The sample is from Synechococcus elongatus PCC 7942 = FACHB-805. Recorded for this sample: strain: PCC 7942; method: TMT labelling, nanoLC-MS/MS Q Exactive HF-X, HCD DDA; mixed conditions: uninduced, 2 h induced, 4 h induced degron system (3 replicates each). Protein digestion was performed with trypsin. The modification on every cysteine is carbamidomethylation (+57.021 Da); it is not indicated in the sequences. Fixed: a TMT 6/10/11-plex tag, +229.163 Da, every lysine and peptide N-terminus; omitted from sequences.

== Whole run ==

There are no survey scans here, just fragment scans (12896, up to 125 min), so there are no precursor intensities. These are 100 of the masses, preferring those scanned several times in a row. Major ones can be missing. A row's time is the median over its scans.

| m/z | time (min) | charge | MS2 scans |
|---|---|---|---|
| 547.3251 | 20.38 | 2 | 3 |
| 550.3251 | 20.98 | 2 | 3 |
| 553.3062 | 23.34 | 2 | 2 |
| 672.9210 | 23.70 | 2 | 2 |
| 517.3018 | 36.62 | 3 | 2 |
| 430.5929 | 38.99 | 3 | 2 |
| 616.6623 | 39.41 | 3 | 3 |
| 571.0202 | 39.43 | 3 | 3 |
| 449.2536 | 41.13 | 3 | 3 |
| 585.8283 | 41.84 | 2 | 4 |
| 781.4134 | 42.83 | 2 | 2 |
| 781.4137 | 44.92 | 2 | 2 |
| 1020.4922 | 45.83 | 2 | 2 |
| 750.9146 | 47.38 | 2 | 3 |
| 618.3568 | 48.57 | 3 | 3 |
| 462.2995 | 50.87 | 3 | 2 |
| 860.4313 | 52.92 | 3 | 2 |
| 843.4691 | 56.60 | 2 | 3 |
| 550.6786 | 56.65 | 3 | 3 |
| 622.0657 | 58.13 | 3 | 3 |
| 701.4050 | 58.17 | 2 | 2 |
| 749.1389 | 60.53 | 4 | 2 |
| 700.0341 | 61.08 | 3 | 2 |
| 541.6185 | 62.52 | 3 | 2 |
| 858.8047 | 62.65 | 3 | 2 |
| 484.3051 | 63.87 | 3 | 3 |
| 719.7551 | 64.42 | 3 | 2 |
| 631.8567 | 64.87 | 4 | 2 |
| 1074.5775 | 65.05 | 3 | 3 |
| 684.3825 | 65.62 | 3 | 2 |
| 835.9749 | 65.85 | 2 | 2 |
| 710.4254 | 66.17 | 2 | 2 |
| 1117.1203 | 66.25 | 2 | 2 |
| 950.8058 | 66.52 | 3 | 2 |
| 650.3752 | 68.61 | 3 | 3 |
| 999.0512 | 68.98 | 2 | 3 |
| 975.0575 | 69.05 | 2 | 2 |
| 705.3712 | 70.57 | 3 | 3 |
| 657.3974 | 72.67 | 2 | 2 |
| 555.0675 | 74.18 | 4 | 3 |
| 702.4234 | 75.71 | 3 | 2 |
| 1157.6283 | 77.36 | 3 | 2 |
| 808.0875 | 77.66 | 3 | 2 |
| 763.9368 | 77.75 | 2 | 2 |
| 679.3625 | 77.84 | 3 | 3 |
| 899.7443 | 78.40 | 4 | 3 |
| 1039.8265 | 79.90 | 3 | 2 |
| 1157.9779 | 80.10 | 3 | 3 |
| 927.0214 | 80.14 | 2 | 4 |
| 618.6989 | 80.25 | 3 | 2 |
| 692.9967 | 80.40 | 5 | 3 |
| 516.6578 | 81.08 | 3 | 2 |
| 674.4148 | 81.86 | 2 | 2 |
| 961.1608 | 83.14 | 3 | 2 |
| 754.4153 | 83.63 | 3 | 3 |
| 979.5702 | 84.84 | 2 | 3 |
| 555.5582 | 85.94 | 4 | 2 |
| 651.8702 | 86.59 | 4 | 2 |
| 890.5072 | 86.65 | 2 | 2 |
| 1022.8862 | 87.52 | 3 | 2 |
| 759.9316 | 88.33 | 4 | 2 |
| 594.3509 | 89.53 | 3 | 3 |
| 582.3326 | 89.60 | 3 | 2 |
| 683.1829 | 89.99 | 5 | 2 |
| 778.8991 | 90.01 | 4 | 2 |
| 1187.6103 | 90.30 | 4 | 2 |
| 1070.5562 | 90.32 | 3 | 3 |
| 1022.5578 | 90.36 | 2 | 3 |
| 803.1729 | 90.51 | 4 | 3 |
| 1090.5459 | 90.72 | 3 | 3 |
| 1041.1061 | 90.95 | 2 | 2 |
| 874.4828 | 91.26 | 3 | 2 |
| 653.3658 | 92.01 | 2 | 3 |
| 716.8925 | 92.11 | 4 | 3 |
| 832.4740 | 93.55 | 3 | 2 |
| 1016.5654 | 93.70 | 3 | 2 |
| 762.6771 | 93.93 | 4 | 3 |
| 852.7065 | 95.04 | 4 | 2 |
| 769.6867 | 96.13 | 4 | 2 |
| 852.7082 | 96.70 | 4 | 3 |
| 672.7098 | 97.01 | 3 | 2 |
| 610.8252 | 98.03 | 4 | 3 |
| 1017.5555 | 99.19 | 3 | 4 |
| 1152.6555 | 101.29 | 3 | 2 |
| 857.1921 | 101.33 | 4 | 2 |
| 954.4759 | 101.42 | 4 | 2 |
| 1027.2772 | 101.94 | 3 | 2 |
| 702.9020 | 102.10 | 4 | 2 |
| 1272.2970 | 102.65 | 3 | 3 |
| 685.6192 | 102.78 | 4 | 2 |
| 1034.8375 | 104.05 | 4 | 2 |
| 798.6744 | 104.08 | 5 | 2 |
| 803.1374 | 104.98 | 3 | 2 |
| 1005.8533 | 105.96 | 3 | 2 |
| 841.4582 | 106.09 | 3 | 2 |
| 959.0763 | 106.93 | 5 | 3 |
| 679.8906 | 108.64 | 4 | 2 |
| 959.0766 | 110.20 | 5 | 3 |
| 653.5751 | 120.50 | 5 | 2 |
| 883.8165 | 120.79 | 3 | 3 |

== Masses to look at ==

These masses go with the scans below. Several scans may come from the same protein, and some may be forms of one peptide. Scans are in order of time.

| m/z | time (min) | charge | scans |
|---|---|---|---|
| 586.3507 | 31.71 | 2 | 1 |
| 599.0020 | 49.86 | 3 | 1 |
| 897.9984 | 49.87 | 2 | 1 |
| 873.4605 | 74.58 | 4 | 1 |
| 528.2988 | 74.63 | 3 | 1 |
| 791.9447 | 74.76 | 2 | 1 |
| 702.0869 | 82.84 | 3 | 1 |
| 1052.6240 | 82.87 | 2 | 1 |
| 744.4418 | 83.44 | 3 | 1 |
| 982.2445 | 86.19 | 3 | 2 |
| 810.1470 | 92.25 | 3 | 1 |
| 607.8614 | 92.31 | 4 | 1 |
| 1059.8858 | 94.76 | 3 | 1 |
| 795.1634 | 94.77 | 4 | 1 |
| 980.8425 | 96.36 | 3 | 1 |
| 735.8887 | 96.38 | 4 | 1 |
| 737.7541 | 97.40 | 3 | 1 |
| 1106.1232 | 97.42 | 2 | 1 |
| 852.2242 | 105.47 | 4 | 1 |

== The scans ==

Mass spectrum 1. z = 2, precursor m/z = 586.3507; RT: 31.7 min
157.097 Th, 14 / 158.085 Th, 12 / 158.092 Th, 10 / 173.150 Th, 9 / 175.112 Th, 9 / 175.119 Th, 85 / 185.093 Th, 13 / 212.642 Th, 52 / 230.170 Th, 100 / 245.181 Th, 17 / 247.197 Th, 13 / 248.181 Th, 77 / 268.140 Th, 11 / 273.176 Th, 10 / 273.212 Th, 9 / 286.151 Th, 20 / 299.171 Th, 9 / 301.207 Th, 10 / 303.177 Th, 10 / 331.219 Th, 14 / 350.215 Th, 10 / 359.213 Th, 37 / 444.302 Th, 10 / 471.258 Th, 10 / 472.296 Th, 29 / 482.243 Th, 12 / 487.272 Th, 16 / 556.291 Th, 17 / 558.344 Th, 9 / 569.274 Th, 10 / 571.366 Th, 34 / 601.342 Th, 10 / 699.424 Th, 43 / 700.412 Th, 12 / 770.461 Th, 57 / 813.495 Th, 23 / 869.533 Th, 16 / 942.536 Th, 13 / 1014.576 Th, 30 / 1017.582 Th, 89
Plausible peptides:
1) EIVQAVQR (99%)
Identified fragments:
- 158.09: y1-NH3
- 175.12: y1
- 230.17: tag ion
- 286.15: y2-NH3
- 299.17: internal VQA
- 303.18: y2
- 331.22: a1
- 359.21: b1
- 444.30: a2
- 472.30: b2
- 571.37: b3
- 601.34: y5
- 699.42: b4
- 700.41: y6
- 770.46: b5
- 813.50: y7
- 869.53: b6

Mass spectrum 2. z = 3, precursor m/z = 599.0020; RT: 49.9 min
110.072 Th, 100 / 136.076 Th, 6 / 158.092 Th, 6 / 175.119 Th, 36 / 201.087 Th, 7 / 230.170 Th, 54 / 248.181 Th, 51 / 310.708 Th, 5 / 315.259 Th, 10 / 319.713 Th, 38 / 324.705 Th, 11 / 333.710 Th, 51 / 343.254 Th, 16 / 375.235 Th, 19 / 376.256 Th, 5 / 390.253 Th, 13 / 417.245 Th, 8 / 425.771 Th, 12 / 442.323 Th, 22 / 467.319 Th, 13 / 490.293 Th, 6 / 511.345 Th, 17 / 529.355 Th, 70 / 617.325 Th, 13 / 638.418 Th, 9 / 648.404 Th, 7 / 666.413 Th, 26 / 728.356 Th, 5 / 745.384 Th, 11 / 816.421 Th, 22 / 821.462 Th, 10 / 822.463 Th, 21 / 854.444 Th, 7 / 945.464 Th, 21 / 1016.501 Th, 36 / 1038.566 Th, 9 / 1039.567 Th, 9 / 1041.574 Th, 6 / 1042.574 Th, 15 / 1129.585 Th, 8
Plausible peptides:
1) IVSHLAEAQAELER (99%)
Identified fragments:
- 110.07: imm H
- 158.09: y1-NH3
- 175.12: y1
- 201.09: internal AE
- 230.17: tag ion
- 315.26: a1
- 324.71: b4-H2O(2+)
- 333.71: b4(2+)
- 343.25: b1
- 390.25: b5(2+)
- 417.25: y3
- 425.77: b6(2+)
- 442.32: b2
- 490.29: b7(2+)
- 511.35: b3-H2O
- 529.36: b3
- 617.33: y5
- 638.42: a4
- 648.40: b4-H2O
- 666.41: b4
- 728.36: y6-NH3
- 745.38: y6
- 816.42: y7
- 945.46: y8
- 1016.50: y9
- 1129.59: y10

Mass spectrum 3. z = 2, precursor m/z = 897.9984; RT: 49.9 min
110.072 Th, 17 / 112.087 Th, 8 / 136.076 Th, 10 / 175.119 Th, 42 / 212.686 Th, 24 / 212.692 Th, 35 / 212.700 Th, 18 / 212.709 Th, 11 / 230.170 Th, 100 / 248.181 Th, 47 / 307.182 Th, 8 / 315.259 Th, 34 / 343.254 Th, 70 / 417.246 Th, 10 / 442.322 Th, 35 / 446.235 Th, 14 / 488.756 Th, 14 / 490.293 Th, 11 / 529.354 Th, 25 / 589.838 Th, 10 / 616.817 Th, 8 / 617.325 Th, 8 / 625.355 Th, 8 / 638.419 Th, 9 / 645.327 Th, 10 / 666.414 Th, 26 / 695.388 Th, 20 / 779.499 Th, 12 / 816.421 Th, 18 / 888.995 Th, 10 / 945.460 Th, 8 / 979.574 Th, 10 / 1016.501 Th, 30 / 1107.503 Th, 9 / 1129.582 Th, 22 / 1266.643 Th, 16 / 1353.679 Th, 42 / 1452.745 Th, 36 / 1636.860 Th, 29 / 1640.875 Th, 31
Same neutral mass as scan 2, at another charge and at about the same time. The peaks in common include scan 2's b7(2+), y1, y3, y5, y7, y8, y9 and y10.
Plausible peptides:
1) IVSHLAEAQAELER (99%)
Identified fragments:
- 110.07: imm H
- 112.09: imm R-NH3
- 175.12: y1
- 230.17: tag ion
- 315.26: a1
- 343.25: b1
- 417.25: y3
- 442.32: b2
- 490.29: b7(2+)
- 529.35: b3
- 589.84: b9(2+)
- 617.33: y5
- 625.36: b10(2+)
- 638.42: a4
- 666.41: b4
- 779.50: b5
- 816.42: y7
- 889.00: precursor-H2O(2+)
- 945.46: y8
- 979.57: b7
- 1016.50: y9
- 1129.58: y10
- 1266.64: y11
- 1353.68: y12
- 1452.75: y13

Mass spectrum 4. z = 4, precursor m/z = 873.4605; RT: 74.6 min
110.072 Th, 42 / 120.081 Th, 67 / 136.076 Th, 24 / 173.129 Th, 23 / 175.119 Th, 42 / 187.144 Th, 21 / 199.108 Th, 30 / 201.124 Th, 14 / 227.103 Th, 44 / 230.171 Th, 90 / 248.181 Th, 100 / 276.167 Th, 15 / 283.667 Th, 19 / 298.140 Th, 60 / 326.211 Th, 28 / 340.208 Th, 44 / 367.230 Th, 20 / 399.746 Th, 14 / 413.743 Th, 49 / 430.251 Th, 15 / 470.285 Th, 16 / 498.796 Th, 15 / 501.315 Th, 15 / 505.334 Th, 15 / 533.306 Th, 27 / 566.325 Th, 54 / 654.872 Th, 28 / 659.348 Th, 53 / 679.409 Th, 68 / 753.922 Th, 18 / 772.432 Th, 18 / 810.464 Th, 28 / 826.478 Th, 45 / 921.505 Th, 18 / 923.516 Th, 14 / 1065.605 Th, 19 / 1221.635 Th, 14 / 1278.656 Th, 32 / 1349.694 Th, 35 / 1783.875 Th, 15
Plausible peptides:
1) HAGAIFLGSLTPEAIGDYVAGPNHTLPTSGAAR (90%)
Identified fragments:
- 110.07: imm H
- 120.08: imm F
- 136.08: imm Y
- 173.13: internal SL-CO
- 175.12: y1
- 199.11: internal TP
- 201.12: internal SL
- 227.10: internal PE
- 230.17: tag ion
- 283.67: b4(2+)
- 298.14: internal PEA
- 340.21: b5(2+)
- 367.23: b1
- 413.74: b6(2+)
- 470.29: b7(2+)
- 498.80: b8(2+)
- 533.31: b9-H2O(2+)
- 566.33: b4
- 659.35: y7
- 679.41: b5
- 772.43: y8
- 826.48: b6
- 1065.61: b9-H2O
- 1221.64: y12
- 1278.66: y13
- 1349.69: y14
- 1783.88: y18

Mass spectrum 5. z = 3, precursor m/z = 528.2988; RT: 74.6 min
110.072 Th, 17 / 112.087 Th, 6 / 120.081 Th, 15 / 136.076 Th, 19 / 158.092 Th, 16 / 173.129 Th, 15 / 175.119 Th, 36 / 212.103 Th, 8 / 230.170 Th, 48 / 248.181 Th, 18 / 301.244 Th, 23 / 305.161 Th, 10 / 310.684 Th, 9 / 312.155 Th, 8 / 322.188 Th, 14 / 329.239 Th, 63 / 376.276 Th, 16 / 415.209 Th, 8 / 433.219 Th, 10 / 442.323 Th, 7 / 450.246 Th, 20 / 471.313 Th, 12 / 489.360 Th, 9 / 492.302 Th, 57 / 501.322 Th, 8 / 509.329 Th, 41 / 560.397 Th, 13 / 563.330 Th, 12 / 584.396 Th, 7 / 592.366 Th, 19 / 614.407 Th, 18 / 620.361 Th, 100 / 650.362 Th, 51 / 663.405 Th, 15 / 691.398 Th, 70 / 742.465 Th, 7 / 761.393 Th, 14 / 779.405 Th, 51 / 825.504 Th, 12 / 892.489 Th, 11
Plausible peptides:
1) VYQALESIQFR (99%)
Identified fragments:
- 112.09: imm R-NH3
- 120.08: imm F
- 136.08: imm Y
- 158.09: y1-NH3
- 175.12: y1
- 230.17: tag ion
- 301.24: a1
- 305.16: y2-NH3
- 322.19: y2
- 329.24: b1
- 433.22: y3-NH3
- 450.25: y3
- 492.30: b2
- 563.33: y4
- 592.37: a3
- 620.36: b3
- 650.36: y5
- 663.41: a4
- 691.40: b4
- 761.39: y6-H2O
- 779.41: y6
- 892.49: y7

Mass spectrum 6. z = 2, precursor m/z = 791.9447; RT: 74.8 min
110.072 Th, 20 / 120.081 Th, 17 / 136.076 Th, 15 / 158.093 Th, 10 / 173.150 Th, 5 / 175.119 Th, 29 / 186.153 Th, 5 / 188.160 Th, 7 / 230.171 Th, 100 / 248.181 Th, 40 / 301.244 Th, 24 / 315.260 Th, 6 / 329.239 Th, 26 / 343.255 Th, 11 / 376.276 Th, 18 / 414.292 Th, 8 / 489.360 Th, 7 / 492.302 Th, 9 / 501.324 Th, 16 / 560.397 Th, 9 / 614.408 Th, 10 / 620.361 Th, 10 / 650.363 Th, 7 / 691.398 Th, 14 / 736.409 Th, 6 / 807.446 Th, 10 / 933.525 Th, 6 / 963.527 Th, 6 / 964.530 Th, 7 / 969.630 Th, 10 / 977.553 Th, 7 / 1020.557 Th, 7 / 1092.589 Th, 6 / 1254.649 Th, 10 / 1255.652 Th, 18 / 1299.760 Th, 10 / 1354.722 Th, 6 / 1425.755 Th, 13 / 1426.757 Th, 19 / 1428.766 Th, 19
Same neutral mass as scan 5, in a different charge state and at about the same time. Recurring here: scan 5's b1, b2, b3, b4, y1 and y5.
Plausible peptides:
1) VYQALESIQFR (99%)
Identified fragments:
- 120.08: imm F
- 136.08: imm Y
- 158.09: y1-NH3
- 175.12: y1
- 230.17: tag ion
- 301.24: a1
- 329.24: b1
- 492.30: b2
- 620.36: b3
- 650.36: y5
- 691.40: b4
- 933.53: b6
- 963.53: y8
- 964.53: y8 13C
- 1020.56: b7
- 1254.65: y10

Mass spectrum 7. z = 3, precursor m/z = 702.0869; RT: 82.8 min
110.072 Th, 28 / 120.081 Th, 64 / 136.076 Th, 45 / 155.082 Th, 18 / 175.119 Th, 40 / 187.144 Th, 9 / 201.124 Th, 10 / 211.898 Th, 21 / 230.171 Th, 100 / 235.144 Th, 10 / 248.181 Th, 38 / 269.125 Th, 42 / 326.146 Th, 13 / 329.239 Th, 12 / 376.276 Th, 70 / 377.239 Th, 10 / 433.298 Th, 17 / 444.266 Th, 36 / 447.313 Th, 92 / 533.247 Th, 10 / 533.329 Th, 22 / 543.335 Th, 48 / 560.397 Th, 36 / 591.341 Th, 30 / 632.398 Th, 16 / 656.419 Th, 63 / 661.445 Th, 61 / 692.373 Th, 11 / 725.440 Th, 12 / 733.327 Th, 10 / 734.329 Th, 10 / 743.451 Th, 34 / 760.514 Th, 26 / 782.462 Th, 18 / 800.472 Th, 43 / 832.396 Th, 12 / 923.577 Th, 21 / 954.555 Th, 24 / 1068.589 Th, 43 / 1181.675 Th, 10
Plausible peptides:
1) VDVISGPGNIYVTLAK (99%)
Identified fragments:
- 136.08: imm Y
- 155.08: internal GP
- 201.12: internal IS
- 230.17: tag ion
- 269.13: internal PGN
- 326.15: internal GPGN
- 329.24: b1
- 376.28: y1
- 444.27: b2
- 447.31: y2
- 543.34: b3
- 560.40: y3
- 656.42: b4
- 661.45: y4
- 725.44: b5-H2O
- 743.45: b5
- 760.51: y5
- 782.46: b6-H2O
- 800.47: b6
- 923.58: y6
- 954.56: b8
- 1068.59: b9
- 1181.68: b10

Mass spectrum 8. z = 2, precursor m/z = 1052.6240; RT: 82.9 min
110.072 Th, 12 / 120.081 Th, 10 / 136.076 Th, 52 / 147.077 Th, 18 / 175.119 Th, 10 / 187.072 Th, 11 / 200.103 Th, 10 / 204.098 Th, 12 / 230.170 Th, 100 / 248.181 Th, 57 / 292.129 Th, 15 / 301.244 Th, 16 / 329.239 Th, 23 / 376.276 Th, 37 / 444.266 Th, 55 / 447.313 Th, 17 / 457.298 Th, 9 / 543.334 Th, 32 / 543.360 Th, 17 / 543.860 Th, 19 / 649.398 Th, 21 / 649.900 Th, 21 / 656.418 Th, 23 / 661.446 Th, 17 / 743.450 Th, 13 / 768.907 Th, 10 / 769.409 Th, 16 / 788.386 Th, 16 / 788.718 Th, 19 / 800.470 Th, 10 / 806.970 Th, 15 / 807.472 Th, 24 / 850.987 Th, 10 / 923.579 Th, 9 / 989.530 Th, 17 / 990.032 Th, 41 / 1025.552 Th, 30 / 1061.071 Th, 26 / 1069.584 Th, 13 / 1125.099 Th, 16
Same neutral mass as scan 7, at another charge and at about the same time. Shared peaks include scan 7's b3, b4, b5, b6, y1, y2, y4 and y6.
Plausible peptides:
1) VDVISGPGNIYVTLAK (99%)
Identified fragments:
- 136.08: imm Y
- 230.17: tag ion
- 301.24: a1
- 329.24: b1
- 376.28: y1
- 444.27: b2
- 447.31: y2
- 543.33: b3
- 656.42: b4
- 661.45: y4
- 743.45: b5
- 800.47: b6
- 923.58: y6

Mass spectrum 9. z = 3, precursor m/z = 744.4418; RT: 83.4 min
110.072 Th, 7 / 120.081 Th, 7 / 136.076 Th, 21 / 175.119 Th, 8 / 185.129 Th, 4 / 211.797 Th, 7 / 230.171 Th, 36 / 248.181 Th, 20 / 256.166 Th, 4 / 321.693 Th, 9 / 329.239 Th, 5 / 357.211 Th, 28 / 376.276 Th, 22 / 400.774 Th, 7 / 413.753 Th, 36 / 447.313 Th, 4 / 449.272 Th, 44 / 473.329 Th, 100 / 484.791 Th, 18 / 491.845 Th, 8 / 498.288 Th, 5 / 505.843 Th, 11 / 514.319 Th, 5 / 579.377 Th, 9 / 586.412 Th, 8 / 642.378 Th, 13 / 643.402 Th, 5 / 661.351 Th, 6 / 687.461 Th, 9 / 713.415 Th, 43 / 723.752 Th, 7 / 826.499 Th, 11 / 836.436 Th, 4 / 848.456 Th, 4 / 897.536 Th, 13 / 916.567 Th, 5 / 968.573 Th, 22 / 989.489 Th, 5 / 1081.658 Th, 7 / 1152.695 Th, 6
Plausible peptides:
1) VGGAQAIAALAYGTATIPK (99%)
Identified fragments:
- 136.08: imm Y
- 185.13: internal AI
- 230.17: tag ion
- 256.17: internal AIA
- 329.24: b1
- 376.28: y1
- 473.33: y2
- 514.32: b4
- 586.41: y3
- 642.38: b5
- 687.46: y4
- 713.42: b6
- 826.50: b7
- 897.54: b8
- 916.57: y7
- 968.57: b9
- 1081.66: b10
- 1152.70: b11

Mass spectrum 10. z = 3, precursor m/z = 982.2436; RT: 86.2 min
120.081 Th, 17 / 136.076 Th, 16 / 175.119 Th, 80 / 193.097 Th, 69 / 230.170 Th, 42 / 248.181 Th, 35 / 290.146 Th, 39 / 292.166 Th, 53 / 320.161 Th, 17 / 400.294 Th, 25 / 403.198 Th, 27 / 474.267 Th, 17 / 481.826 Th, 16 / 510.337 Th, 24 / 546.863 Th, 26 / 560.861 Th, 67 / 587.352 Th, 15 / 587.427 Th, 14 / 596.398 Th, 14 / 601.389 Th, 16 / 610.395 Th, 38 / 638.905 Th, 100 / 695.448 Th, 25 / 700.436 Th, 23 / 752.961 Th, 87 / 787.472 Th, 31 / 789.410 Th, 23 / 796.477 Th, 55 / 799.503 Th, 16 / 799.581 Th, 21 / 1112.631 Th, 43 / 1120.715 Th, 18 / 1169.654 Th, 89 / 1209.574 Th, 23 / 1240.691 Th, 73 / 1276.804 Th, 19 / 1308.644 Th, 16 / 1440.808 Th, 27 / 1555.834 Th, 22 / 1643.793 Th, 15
Plausible peptides:
1) KLVYGTVGIDSLAGPSEVLIIADR (99%)
Identified fragments:
- 136.08: imm Y
- 175.12: y1
- 230.17: tag ion
- 290.15: y2
- 320.16: internal VYG
- 400.29: b3(2+)
- 474.27: y4
- 481.83: b4(2+)
- 510.34: b5(2+)
- 560.86: b6(2+)
- 587.35: y5
- 587.43: b1
- 601.39: b7-H2O(2+)
- 610.40: b7(2+)
- 638.91: b8(2+)
- 695.45: b9(2+)
- 700.44: y6
- 752.96: b10(2+)
- 787.47: b11-H2O(2+)
- 796.48: b11(2+)
- 799.50: y7
- 799.58: b3
- 1112.63: y10
- 1120.72: b6
- 1169.65: y11
- 1240.69: y12
- 1276.80: b8
- 1440.81: y14
- 1555.83: y15

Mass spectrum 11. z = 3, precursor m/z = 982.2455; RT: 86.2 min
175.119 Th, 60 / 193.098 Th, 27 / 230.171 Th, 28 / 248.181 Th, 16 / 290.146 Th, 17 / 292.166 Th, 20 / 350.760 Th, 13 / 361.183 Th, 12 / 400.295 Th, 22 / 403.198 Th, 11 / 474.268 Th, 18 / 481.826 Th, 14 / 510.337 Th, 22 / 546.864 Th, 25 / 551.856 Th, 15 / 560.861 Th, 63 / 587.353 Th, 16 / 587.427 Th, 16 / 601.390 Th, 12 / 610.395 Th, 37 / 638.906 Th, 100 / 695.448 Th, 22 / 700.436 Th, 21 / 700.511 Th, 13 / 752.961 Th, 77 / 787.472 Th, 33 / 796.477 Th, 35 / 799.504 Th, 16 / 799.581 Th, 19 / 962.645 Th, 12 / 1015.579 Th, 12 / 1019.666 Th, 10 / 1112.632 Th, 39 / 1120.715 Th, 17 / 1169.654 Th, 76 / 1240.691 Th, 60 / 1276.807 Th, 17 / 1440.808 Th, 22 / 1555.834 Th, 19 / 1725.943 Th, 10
The same precursor as scan 10 and at about the same time. The peaks in common include that scan's y5, y6, y7, y10, y11, y12, y14 and y15.
Plausible peptides:
1) KLVYGTVGIDSLAGPSEVLIIADR (99%)
Identified fragments:
- 175.12: y1
- 230.17: tag ion
- 290.15: y2
- 350.76: b2(2+)
- 361.18: y3
- 400.30: b3(2+)
- 474.27: y4
- 481.83: b4(2+)
- 510.34: b5(2+)
- 551.86: b6-H2O(2+)
- 560.86: b6(2+)
- 587.35: y5
- 587.43: b1
- 601.39: b7-H2O(2+)
- 610.40: b7(2+)
- 638.91: b8(2+)
- 695.45: b9(2+)
- 700.44: y6
- 700.51: b2
- 752.96: b10(2+)
- 787.47: b11-H2O(2+)
- 796.48: b11(2+)
- 799.50: y7
- 799.58: b3
- 962.65: b4
- 1015.58: y9
- 1019.67: b5
- 1112.63: y10
- 1120.72: b6
- 1169.65: y11
- 1240.69: y12
- 1276.81: b8
- 1440.81: y14
- 1555.83: y15
- 1725.94: y17

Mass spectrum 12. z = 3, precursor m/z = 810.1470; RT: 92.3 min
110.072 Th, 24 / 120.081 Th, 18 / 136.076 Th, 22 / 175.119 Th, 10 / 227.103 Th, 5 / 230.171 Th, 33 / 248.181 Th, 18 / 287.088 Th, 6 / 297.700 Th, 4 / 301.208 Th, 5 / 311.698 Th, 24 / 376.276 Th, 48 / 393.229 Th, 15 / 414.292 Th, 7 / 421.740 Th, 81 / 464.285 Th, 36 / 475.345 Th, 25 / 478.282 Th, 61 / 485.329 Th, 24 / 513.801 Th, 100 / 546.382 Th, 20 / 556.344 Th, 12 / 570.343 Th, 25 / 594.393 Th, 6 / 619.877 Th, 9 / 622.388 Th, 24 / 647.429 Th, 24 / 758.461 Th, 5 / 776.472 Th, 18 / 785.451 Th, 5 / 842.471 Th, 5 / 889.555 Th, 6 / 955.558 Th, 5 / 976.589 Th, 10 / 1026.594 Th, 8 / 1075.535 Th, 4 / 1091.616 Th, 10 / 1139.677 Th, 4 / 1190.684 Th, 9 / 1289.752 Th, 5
Plausible peptides:
1) AIAHYGLAIVVDSLETAVK (99%)
Identified fragments:
- 110.07: imm H
- 136.08: imm Y
- 230.17: tag ion
- 301.21: b1
- 311.70: b4(2+)
- 376.28: y1
- 393.23: b5(2+)
- 414.29: b2
- 421.74: b6(2+)
- 475.35: y2
- 478.28: b7(2+)
- 485.33: b3
- 513.80: b8(2+)
- 546.38: y3
- 570.34: b9(2+)
- 594.39: a4
- 619.88: b10(2+)
- 622.39: b4
- 647.43: y4
- 758.46: y5-H2O
- 776.47: y5
- 785.45: b5
- 842.47: b6
- 889.56: y6
- 955.56: b7
- 976.59: y7
- 1026.59: b8
- 1091.62: y8
- 1139.68: b9
- 1190.68: y9
- 1289.75: y10

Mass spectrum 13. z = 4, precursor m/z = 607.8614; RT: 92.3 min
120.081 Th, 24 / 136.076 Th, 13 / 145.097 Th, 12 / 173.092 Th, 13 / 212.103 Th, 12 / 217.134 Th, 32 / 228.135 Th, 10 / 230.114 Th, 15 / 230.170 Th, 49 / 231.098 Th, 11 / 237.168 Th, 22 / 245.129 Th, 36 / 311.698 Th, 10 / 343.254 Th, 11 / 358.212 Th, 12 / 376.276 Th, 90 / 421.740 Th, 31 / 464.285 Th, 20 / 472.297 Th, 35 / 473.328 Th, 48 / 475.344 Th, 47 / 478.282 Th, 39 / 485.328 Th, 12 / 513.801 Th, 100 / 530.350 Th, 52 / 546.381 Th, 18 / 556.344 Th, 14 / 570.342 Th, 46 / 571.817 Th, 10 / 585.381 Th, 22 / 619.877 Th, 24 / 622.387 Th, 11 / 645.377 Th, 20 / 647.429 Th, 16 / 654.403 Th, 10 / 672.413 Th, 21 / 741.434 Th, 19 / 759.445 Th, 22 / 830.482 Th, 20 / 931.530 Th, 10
The same neutral mass as scan 12, in a different charge state and at about the same time. Shared peaks include scan 12's b7(2+), b8(2+), b9(2+), b10(2+), y1, y2, y3 and y4.
Plausible peptides:
1) AIAHYGLAIVVDSLETAVK (99%)
Identified fragments:
- 136.08: imm Y
- 145.10: internal TA-CO
- 173.09: internal TA
- 230.17: tag ion
- 231.10: internal ET
- 311.70: b4(2+)
- 376.28: y1
- 421.74: b6(2+)
- 475.34: y2
- 478.28: b7(2+)
- 485.33: b3
- 513.80: b8(2+)
- 546.38: y3
- 570.34: b9(2+)
- 619.88: b10(2+)
- 622.39: b4
- 645.38: y10(2+)
- 647.43: y4
- 759.45: y5-NH3
Another precursor seems to contribute: IELSSATQTEINLPFITATQDGPK (5+, m/z 607.34): b2 472.30, y2 473.33, y3 530.35, b3 585.38, b4 672.41, b6 830.48, b7 931.53

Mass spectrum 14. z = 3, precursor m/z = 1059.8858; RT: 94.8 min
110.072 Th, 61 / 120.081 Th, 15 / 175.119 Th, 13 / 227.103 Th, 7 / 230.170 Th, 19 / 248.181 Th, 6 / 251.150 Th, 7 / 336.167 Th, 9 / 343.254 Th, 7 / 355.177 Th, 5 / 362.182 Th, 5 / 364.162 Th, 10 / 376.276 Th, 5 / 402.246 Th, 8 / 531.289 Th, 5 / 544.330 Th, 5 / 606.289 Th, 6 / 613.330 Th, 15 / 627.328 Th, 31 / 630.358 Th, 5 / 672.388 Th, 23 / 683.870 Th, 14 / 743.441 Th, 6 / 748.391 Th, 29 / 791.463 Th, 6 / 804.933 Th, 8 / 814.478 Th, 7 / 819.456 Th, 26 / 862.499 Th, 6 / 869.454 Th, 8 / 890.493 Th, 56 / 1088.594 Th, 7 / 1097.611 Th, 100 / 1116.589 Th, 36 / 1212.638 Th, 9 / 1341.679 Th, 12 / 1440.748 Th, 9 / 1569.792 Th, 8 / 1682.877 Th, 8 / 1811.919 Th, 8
Plausible peptides:
1) LSNQFAPEHLELEVEDPWALVEQVR (99%)
Identified fragments:
- 110.07: imm H
- 120.08: imm F
- 175.12: y1
- 227.10: internal PE
- 230.17: tag ion
- 251.15: internal HL
- 343.25: b1
- 355.18: internal PWA
- 364.16: internal PEH
- 402.25: y3
- 531.29: y4
- 544.33: b3
- 606.29: internal PEHLE
- 613.33: y5-NH3
- 627.33: b9(2+)
- 630.36: y5
- 672.39: b4
- 683.87: b10(2+)
- 743.44: y6
- 748.39: b11(2+)
- 791.46: a5
- 804.93: b12(2+)
- 814.48: y7
- 819.46: b5
- 862.50: a6
- 869.45: b13(2+)
- 890.49: b6
- 1088.59: a8
- 1097.61: y9
- 1116.59: b8
- 1212.64: y10
- 1341.68: y11
- 1440.75: y12
- 1569.79: y13
- 1682.88: y14
- 1811.92: y15

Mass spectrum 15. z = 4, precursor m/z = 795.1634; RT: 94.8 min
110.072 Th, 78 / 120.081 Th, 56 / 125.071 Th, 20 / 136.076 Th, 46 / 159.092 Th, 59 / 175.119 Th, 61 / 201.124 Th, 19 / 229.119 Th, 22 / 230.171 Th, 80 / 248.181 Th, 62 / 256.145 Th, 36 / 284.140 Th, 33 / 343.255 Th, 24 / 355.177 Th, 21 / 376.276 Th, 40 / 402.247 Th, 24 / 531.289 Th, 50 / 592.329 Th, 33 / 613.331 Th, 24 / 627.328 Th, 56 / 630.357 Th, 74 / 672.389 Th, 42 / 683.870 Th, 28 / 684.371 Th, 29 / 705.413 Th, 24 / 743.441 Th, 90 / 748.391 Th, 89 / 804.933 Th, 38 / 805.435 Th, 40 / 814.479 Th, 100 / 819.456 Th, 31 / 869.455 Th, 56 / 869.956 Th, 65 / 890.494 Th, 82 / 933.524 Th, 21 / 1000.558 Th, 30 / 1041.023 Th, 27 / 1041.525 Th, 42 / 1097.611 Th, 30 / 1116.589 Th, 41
Same neutral mass as scan 14, in a different charge state and at about the same time. The peaks in common include that scan's b13(2+), y1, y3, y4, y5, y6, y7 and y9.
Plausible peptides:
1) LSNQFAPEHLELEVEDPWALVEQVR (99%)
Identified fragments:
- 110.07: imm H
- 120.08: imm F
- 159.09: imm W
- 175.12: y1
- 201.12: internal EV-CO
- 229.12: internal EV
- 230.17: tag ion
- 256.15: internal PW-CO
- 284.14: internal PW
- 343.26: b1
- 355.18: internal PWA
- 402.25: y3
- 531.29: y4
- 613.33: y5-NH3
- 627.33: b9(2+)
- 630.36: y5
- 672.39: b4
- 683.87: b10(2+)
- 684.37: b10(2+) 13C
- 743.44: y6
- 748.39: b11(2+)
- 804.93: b12(2+)
- 805.44: b12(2+) 13C
- 814.48: y7
- 819.46: b5
- 869.46: b13(2+)
- 869.96: b13(2+) 13C
- 890.49: b6
- 1000.56: y8
- 1041.02: b16(2+)
- 1041.53: b16(2+) 13C
- 1097.61: y9
- 1116.59: b8

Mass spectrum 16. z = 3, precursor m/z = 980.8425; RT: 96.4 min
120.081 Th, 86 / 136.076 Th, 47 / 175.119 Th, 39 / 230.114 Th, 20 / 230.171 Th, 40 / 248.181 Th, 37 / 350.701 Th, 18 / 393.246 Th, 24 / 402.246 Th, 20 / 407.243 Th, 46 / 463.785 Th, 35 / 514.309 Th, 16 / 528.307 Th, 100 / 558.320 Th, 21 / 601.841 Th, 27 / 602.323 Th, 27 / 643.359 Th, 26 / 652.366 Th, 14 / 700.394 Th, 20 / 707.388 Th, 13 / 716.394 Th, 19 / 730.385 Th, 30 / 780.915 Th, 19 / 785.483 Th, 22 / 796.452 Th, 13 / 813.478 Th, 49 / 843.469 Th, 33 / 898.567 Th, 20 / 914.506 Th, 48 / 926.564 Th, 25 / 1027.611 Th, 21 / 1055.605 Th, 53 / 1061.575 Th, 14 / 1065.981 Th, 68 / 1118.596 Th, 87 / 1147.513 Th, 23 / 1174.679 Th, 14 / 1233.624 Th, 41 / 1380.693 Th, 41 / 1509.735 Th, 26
Plausible peptides:
1) RGDAALIEFTQEFDGFALQAENLR (99%)
Identified fragments:
- 120.08: imm F
- 175.12: y1
- 230.11: internal TQ
- 230.17: tag ion
- 350.70: b5(2+)
- 402.25: y3
- 407.24: b6(2+)
- 463.79: b7(2+)
- 528.31: b8(2+)
- 558.32: b3
- 601.84: b9(2+)
- 602.32: y5
- 643.36: b10-H2O(2+)
- 652.37: b10(2+)
- 700.39: b5
- 707.39: b11-H2O(2+)
- 716.39: b11(2+)
- 730.39: y6
- 780.92: b12(2+)
- 785.48: a6
- 796.45: b6-NH3
- 813.48: b6
- 843.47: y7
- 898.57: a7
- 914.51: y8
- 926.56: b7
- 1027.61: a8
- 1055.61: b8
- 1061.58: y9
- 1118.60: y10
- 1233.62: y11
- 1380.69: y12
- 1509.74: y13

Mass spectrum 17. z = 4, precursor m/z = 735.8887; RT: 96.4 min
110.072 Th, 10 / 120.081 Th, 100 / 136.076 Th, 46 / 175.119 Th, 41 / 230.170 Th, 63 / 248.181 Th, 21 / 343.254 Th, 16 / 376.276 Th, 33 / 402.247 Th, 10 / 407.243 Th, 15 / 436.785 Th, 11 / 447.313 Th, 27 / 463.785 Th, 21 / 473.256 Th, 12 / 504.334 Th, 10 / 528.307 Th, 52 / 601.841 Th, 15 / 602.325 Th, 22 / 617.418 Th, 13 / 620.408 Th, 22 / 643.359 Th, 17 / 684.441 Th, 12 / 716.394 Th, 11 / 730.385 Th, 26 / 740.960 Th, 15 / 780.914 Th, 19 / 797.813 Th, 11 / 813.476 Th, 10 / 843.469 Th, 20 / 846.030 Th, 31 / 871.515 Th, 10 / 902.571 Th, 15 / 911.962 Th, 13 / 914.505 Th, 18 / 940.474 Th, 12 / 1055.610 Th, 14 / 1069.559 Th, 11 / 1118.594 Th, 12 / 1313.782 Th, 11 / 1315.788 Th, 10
Same neutral mass as scan 16, at another charge and at about the same time. Recurring here: that scan's b12(2+), y1, y3, y5, y6, y7, y8 and y10.
Plausible peptides:
1) RGDAALIEFTQEFDGFALQAENLR (90%)
Identified fragments:
- 120.08: imm F
- 175.12: y1
- 230.17: tag ion
- 402.25: y3
- 407.24: b6(2+)
- 463.79: b7(2+)
- 528.31: b8(2+)
- 601.84: b9(2+)
- 602.33: y5
- 643.36: b10-H2O(2+)
- 716.39: b11(2+)
- 730.39: y6
- 780.91: b12(2+)
- 813.48: b6
- 843.47: y7
- 911.96: b14(2+)
- 914.51: y8
- 940.47: b15(2+)
- 1055.61: b8
- 1118.59: y10

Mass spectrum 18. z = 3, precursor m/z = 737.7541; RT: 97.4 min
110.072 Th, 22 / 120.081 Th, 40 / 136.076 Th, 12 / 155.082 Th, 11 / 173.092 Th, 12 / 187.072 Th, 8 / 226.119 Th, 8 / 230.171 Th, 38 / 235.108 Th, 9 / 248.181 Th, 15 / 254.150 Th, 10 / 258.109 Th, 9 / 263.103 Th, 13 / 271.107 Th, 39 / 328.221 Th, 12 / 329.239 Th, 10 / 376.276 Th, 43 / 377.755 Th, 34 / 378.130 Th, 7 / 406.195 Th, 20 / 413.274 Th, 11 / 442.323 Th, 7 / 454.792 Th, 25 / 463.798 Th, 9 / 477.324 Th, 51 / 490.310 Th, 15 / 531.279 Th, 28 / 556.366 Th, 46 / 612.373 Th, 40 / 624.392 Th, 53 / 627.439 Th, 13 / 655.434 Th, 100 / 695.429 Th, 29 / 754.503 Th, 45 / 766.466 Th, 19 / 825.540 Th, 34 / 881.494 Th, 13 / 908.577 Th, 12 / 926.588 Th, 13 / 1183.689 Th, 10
Plausible peptides:
1) VLNVVATAADFDAAFTK (99%)
Identified fragments:
- 120.08: imm F
- 155.08: internal AT-H2O
- 173.09: internal AT
- 187.07: internal AD
- 230.17: tag ion
- 235.11: internal DF-CO
- 258.11: internal AAD
- 263.10: internal DF
- 329.24: b1
- 376.28: y1
- 378.13: internal DFD
- 442.32: b2
- 477.32: y2
- 556.37: b3
- 624.39: y3
- 627.44: a4
- 655.43: b4
- 695.43: y4
- 754.50: b5
- 766.47: y5
- 825.54: b6
- 881.49: y6
- 908.58: b7-H2O
- 926.59: b7
- 1183.69: b10

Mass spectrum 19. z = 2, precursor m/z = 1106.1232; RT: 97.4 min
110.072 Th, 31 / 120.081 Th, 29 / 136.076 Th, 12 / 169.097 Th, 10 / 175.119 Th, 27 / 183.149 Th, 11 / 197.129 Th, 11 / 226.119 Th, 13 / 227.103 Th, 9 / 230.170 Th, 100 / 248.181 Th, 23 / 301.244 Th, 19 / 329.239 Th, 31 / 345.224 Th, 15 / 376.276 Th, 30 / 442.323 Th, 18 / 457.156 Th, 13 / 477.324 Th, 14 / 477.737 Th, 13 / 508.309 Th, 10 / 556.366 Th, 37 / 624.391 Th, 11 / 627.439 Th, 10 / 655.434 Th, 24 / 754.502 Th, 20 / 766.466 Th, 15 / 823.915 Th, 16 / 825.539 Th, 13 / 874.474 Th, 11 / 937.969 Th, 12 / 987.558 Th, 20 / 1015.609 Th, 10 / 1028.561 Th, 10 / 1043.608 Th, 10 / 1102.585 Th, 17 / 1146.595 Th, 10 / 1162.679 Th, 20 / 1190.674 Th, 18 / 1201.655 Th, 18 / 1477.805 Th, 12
The same neutral mass as scan 18, at another charge and at about the same time. Shared peaks include scan 18's b3, b4, b5, b6, y1, y2, y3 and y5.
Plausible peptides:
1) VLNVVATAADFDAAFTK (99%)
Identified fragments:
- 120.08: imm F
- 230.17: tag ion
- 301.24: a1
- 329.24: b1
- 376.28: y1
- 442.32: b2
- 477.32: y2
- 556.37: b3
- 624.39: y3
- 627.44: a4
- 655.43: b4
- 754.50: b5
- 766.47: y5
- 825.54: b6
- 1028.56: y7
Another precursor seems to contribute: IRETNSLFPEDDIDEIVDLSVNQTLGR (3+, m/z 1106.58): y1 175.12, y3 345.22, y8 874.47, y9 987.56, b7 1043.61, y10 1102.59, b8 1190.67, y11 1201.66

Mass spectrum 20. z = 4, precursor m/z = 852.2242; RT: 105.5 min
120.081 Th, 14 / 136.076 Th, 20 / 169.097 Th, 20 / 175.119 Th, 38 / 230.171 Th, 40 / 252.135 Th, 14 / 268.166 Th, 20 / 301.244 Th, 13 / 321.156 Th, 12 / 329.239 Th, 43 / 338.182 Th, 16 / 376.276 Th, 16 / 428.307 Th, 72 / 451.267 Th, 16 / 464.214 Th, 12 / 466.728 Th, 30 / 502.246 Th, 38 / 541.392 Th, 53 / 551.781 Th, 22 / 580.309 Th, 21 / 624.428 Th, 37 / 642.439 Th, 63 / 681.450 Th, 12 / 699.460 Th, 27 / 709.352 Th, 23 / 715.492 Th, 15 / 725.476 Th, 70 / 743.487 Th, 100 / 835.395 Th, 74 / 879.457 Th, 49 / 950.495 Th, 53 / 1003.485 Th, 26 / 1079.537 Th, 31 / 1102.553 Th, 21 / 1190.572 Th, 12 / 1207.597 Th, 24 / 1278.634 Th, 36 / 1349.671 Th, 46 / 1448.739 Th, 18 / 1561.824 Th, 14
Plausible peptides:
1) VVITTPPGPDGSLNPAVLVAAQEAGIEEIYR (99%)
Identified fragments:
- 136.08: imm Y
- 169.10: internal PA
- 175.12: y1
- 230.17: tag ion
- 252.14: internal PPG
- 268.17: internal PAV
- 301.24: a1
- 321.16: y2-NH3
- 329.24: b1
- 338.18: y2
- 428.31: b2
- 451.27: y3
- 464.21: internal PPGPD
- 541.39: b3
- 580.31: y4
- 624.43: b4-H2O
- 642.44: b4
- 709.35: y5
- 715.49: a5
- 725.48: b5-H2O
- 743.49: b5
- 879.46: y7
- 950.50: y8
- 1079.54: y9
- 1190.57: y10-NH3
- 1207.60: y10
- 1278.63: y11
- 1349.67: y12
- 1448.74: y13
- 1561.82: y14

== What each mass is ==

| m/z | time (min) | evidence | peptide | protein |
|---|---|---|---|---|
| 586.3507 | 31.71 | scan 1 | EIVQAVQR | hisD |
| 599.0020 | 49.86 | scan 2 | IVSHLAEAQAELER | hisD |
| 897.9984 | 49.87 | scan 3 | IVSHLAEAQAELER | hisD |
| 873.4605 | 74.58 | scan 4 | HAGAIFLGSLTPEAIGDYVAGPNHTLPTSGAAR | hisD |
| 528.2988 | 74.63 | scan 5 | VYQALESIQFR | purD |
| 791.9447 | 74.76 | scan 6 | VYQALESIQFR | purD |
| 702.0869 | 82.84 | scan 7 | VDVISGPGNIYVTLAK | hisD |
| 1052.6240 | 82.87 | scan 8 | VDVISGPGNIYVTLAK | hisD |
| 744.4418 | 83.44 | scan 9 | VGGAQAIAALAYGTATIPK | hisD |
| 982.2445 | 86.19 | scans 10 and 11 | KLVYGTVGIDSLAGPSEVLIIADR | hisD |
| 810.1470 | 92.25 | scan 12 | AIAHYGLAIVVDSLETAVK | hisD |
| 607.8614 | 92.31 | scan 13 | AIAHYGLAIVVDSLETAVK | hisD |
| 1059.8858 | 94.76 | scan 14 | LSNQFAPEHLELEVEDPWALVEQVR | hisD |
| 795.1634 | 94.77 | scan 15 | LSNQFAPEHLELEVEDPWALVEQVR | hisD |
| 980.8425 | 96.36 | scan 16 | RGDAALIEFTQEFDGFALQAENLR | hisD |
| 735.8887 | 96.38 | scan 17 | RGDAALIEFTQEFDGFALQAENLR | hisD |
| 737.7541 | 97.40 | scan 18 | VLNVVATAADFDAAFTK | purD |
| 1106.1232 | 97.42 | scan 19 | VLNVVATAADFDAAFTK | purD |
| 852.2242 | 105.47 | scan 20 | VVITTPPGPDGSLNPAVLVAAQEAGIEEIYR | hisD |

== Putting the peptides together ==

- Scans 1, 2, 3, 4, 7, 8, 9, 10, 11, 12, 13, 14, 15, 16, 17 and 20: 10 peptides of Histidinol dehydrogenase (hisD, Q5MZ26). These scans cover residues 4-17, 36-67, 157-246 and 302-378 of its 434 residues.
- Scans 5, 6, 18 and 19: 2 peptides of Phosphoribosylamine--glycine ligase (purD, Q31PR4). These scans cover residues 382-409 of its 433 residues.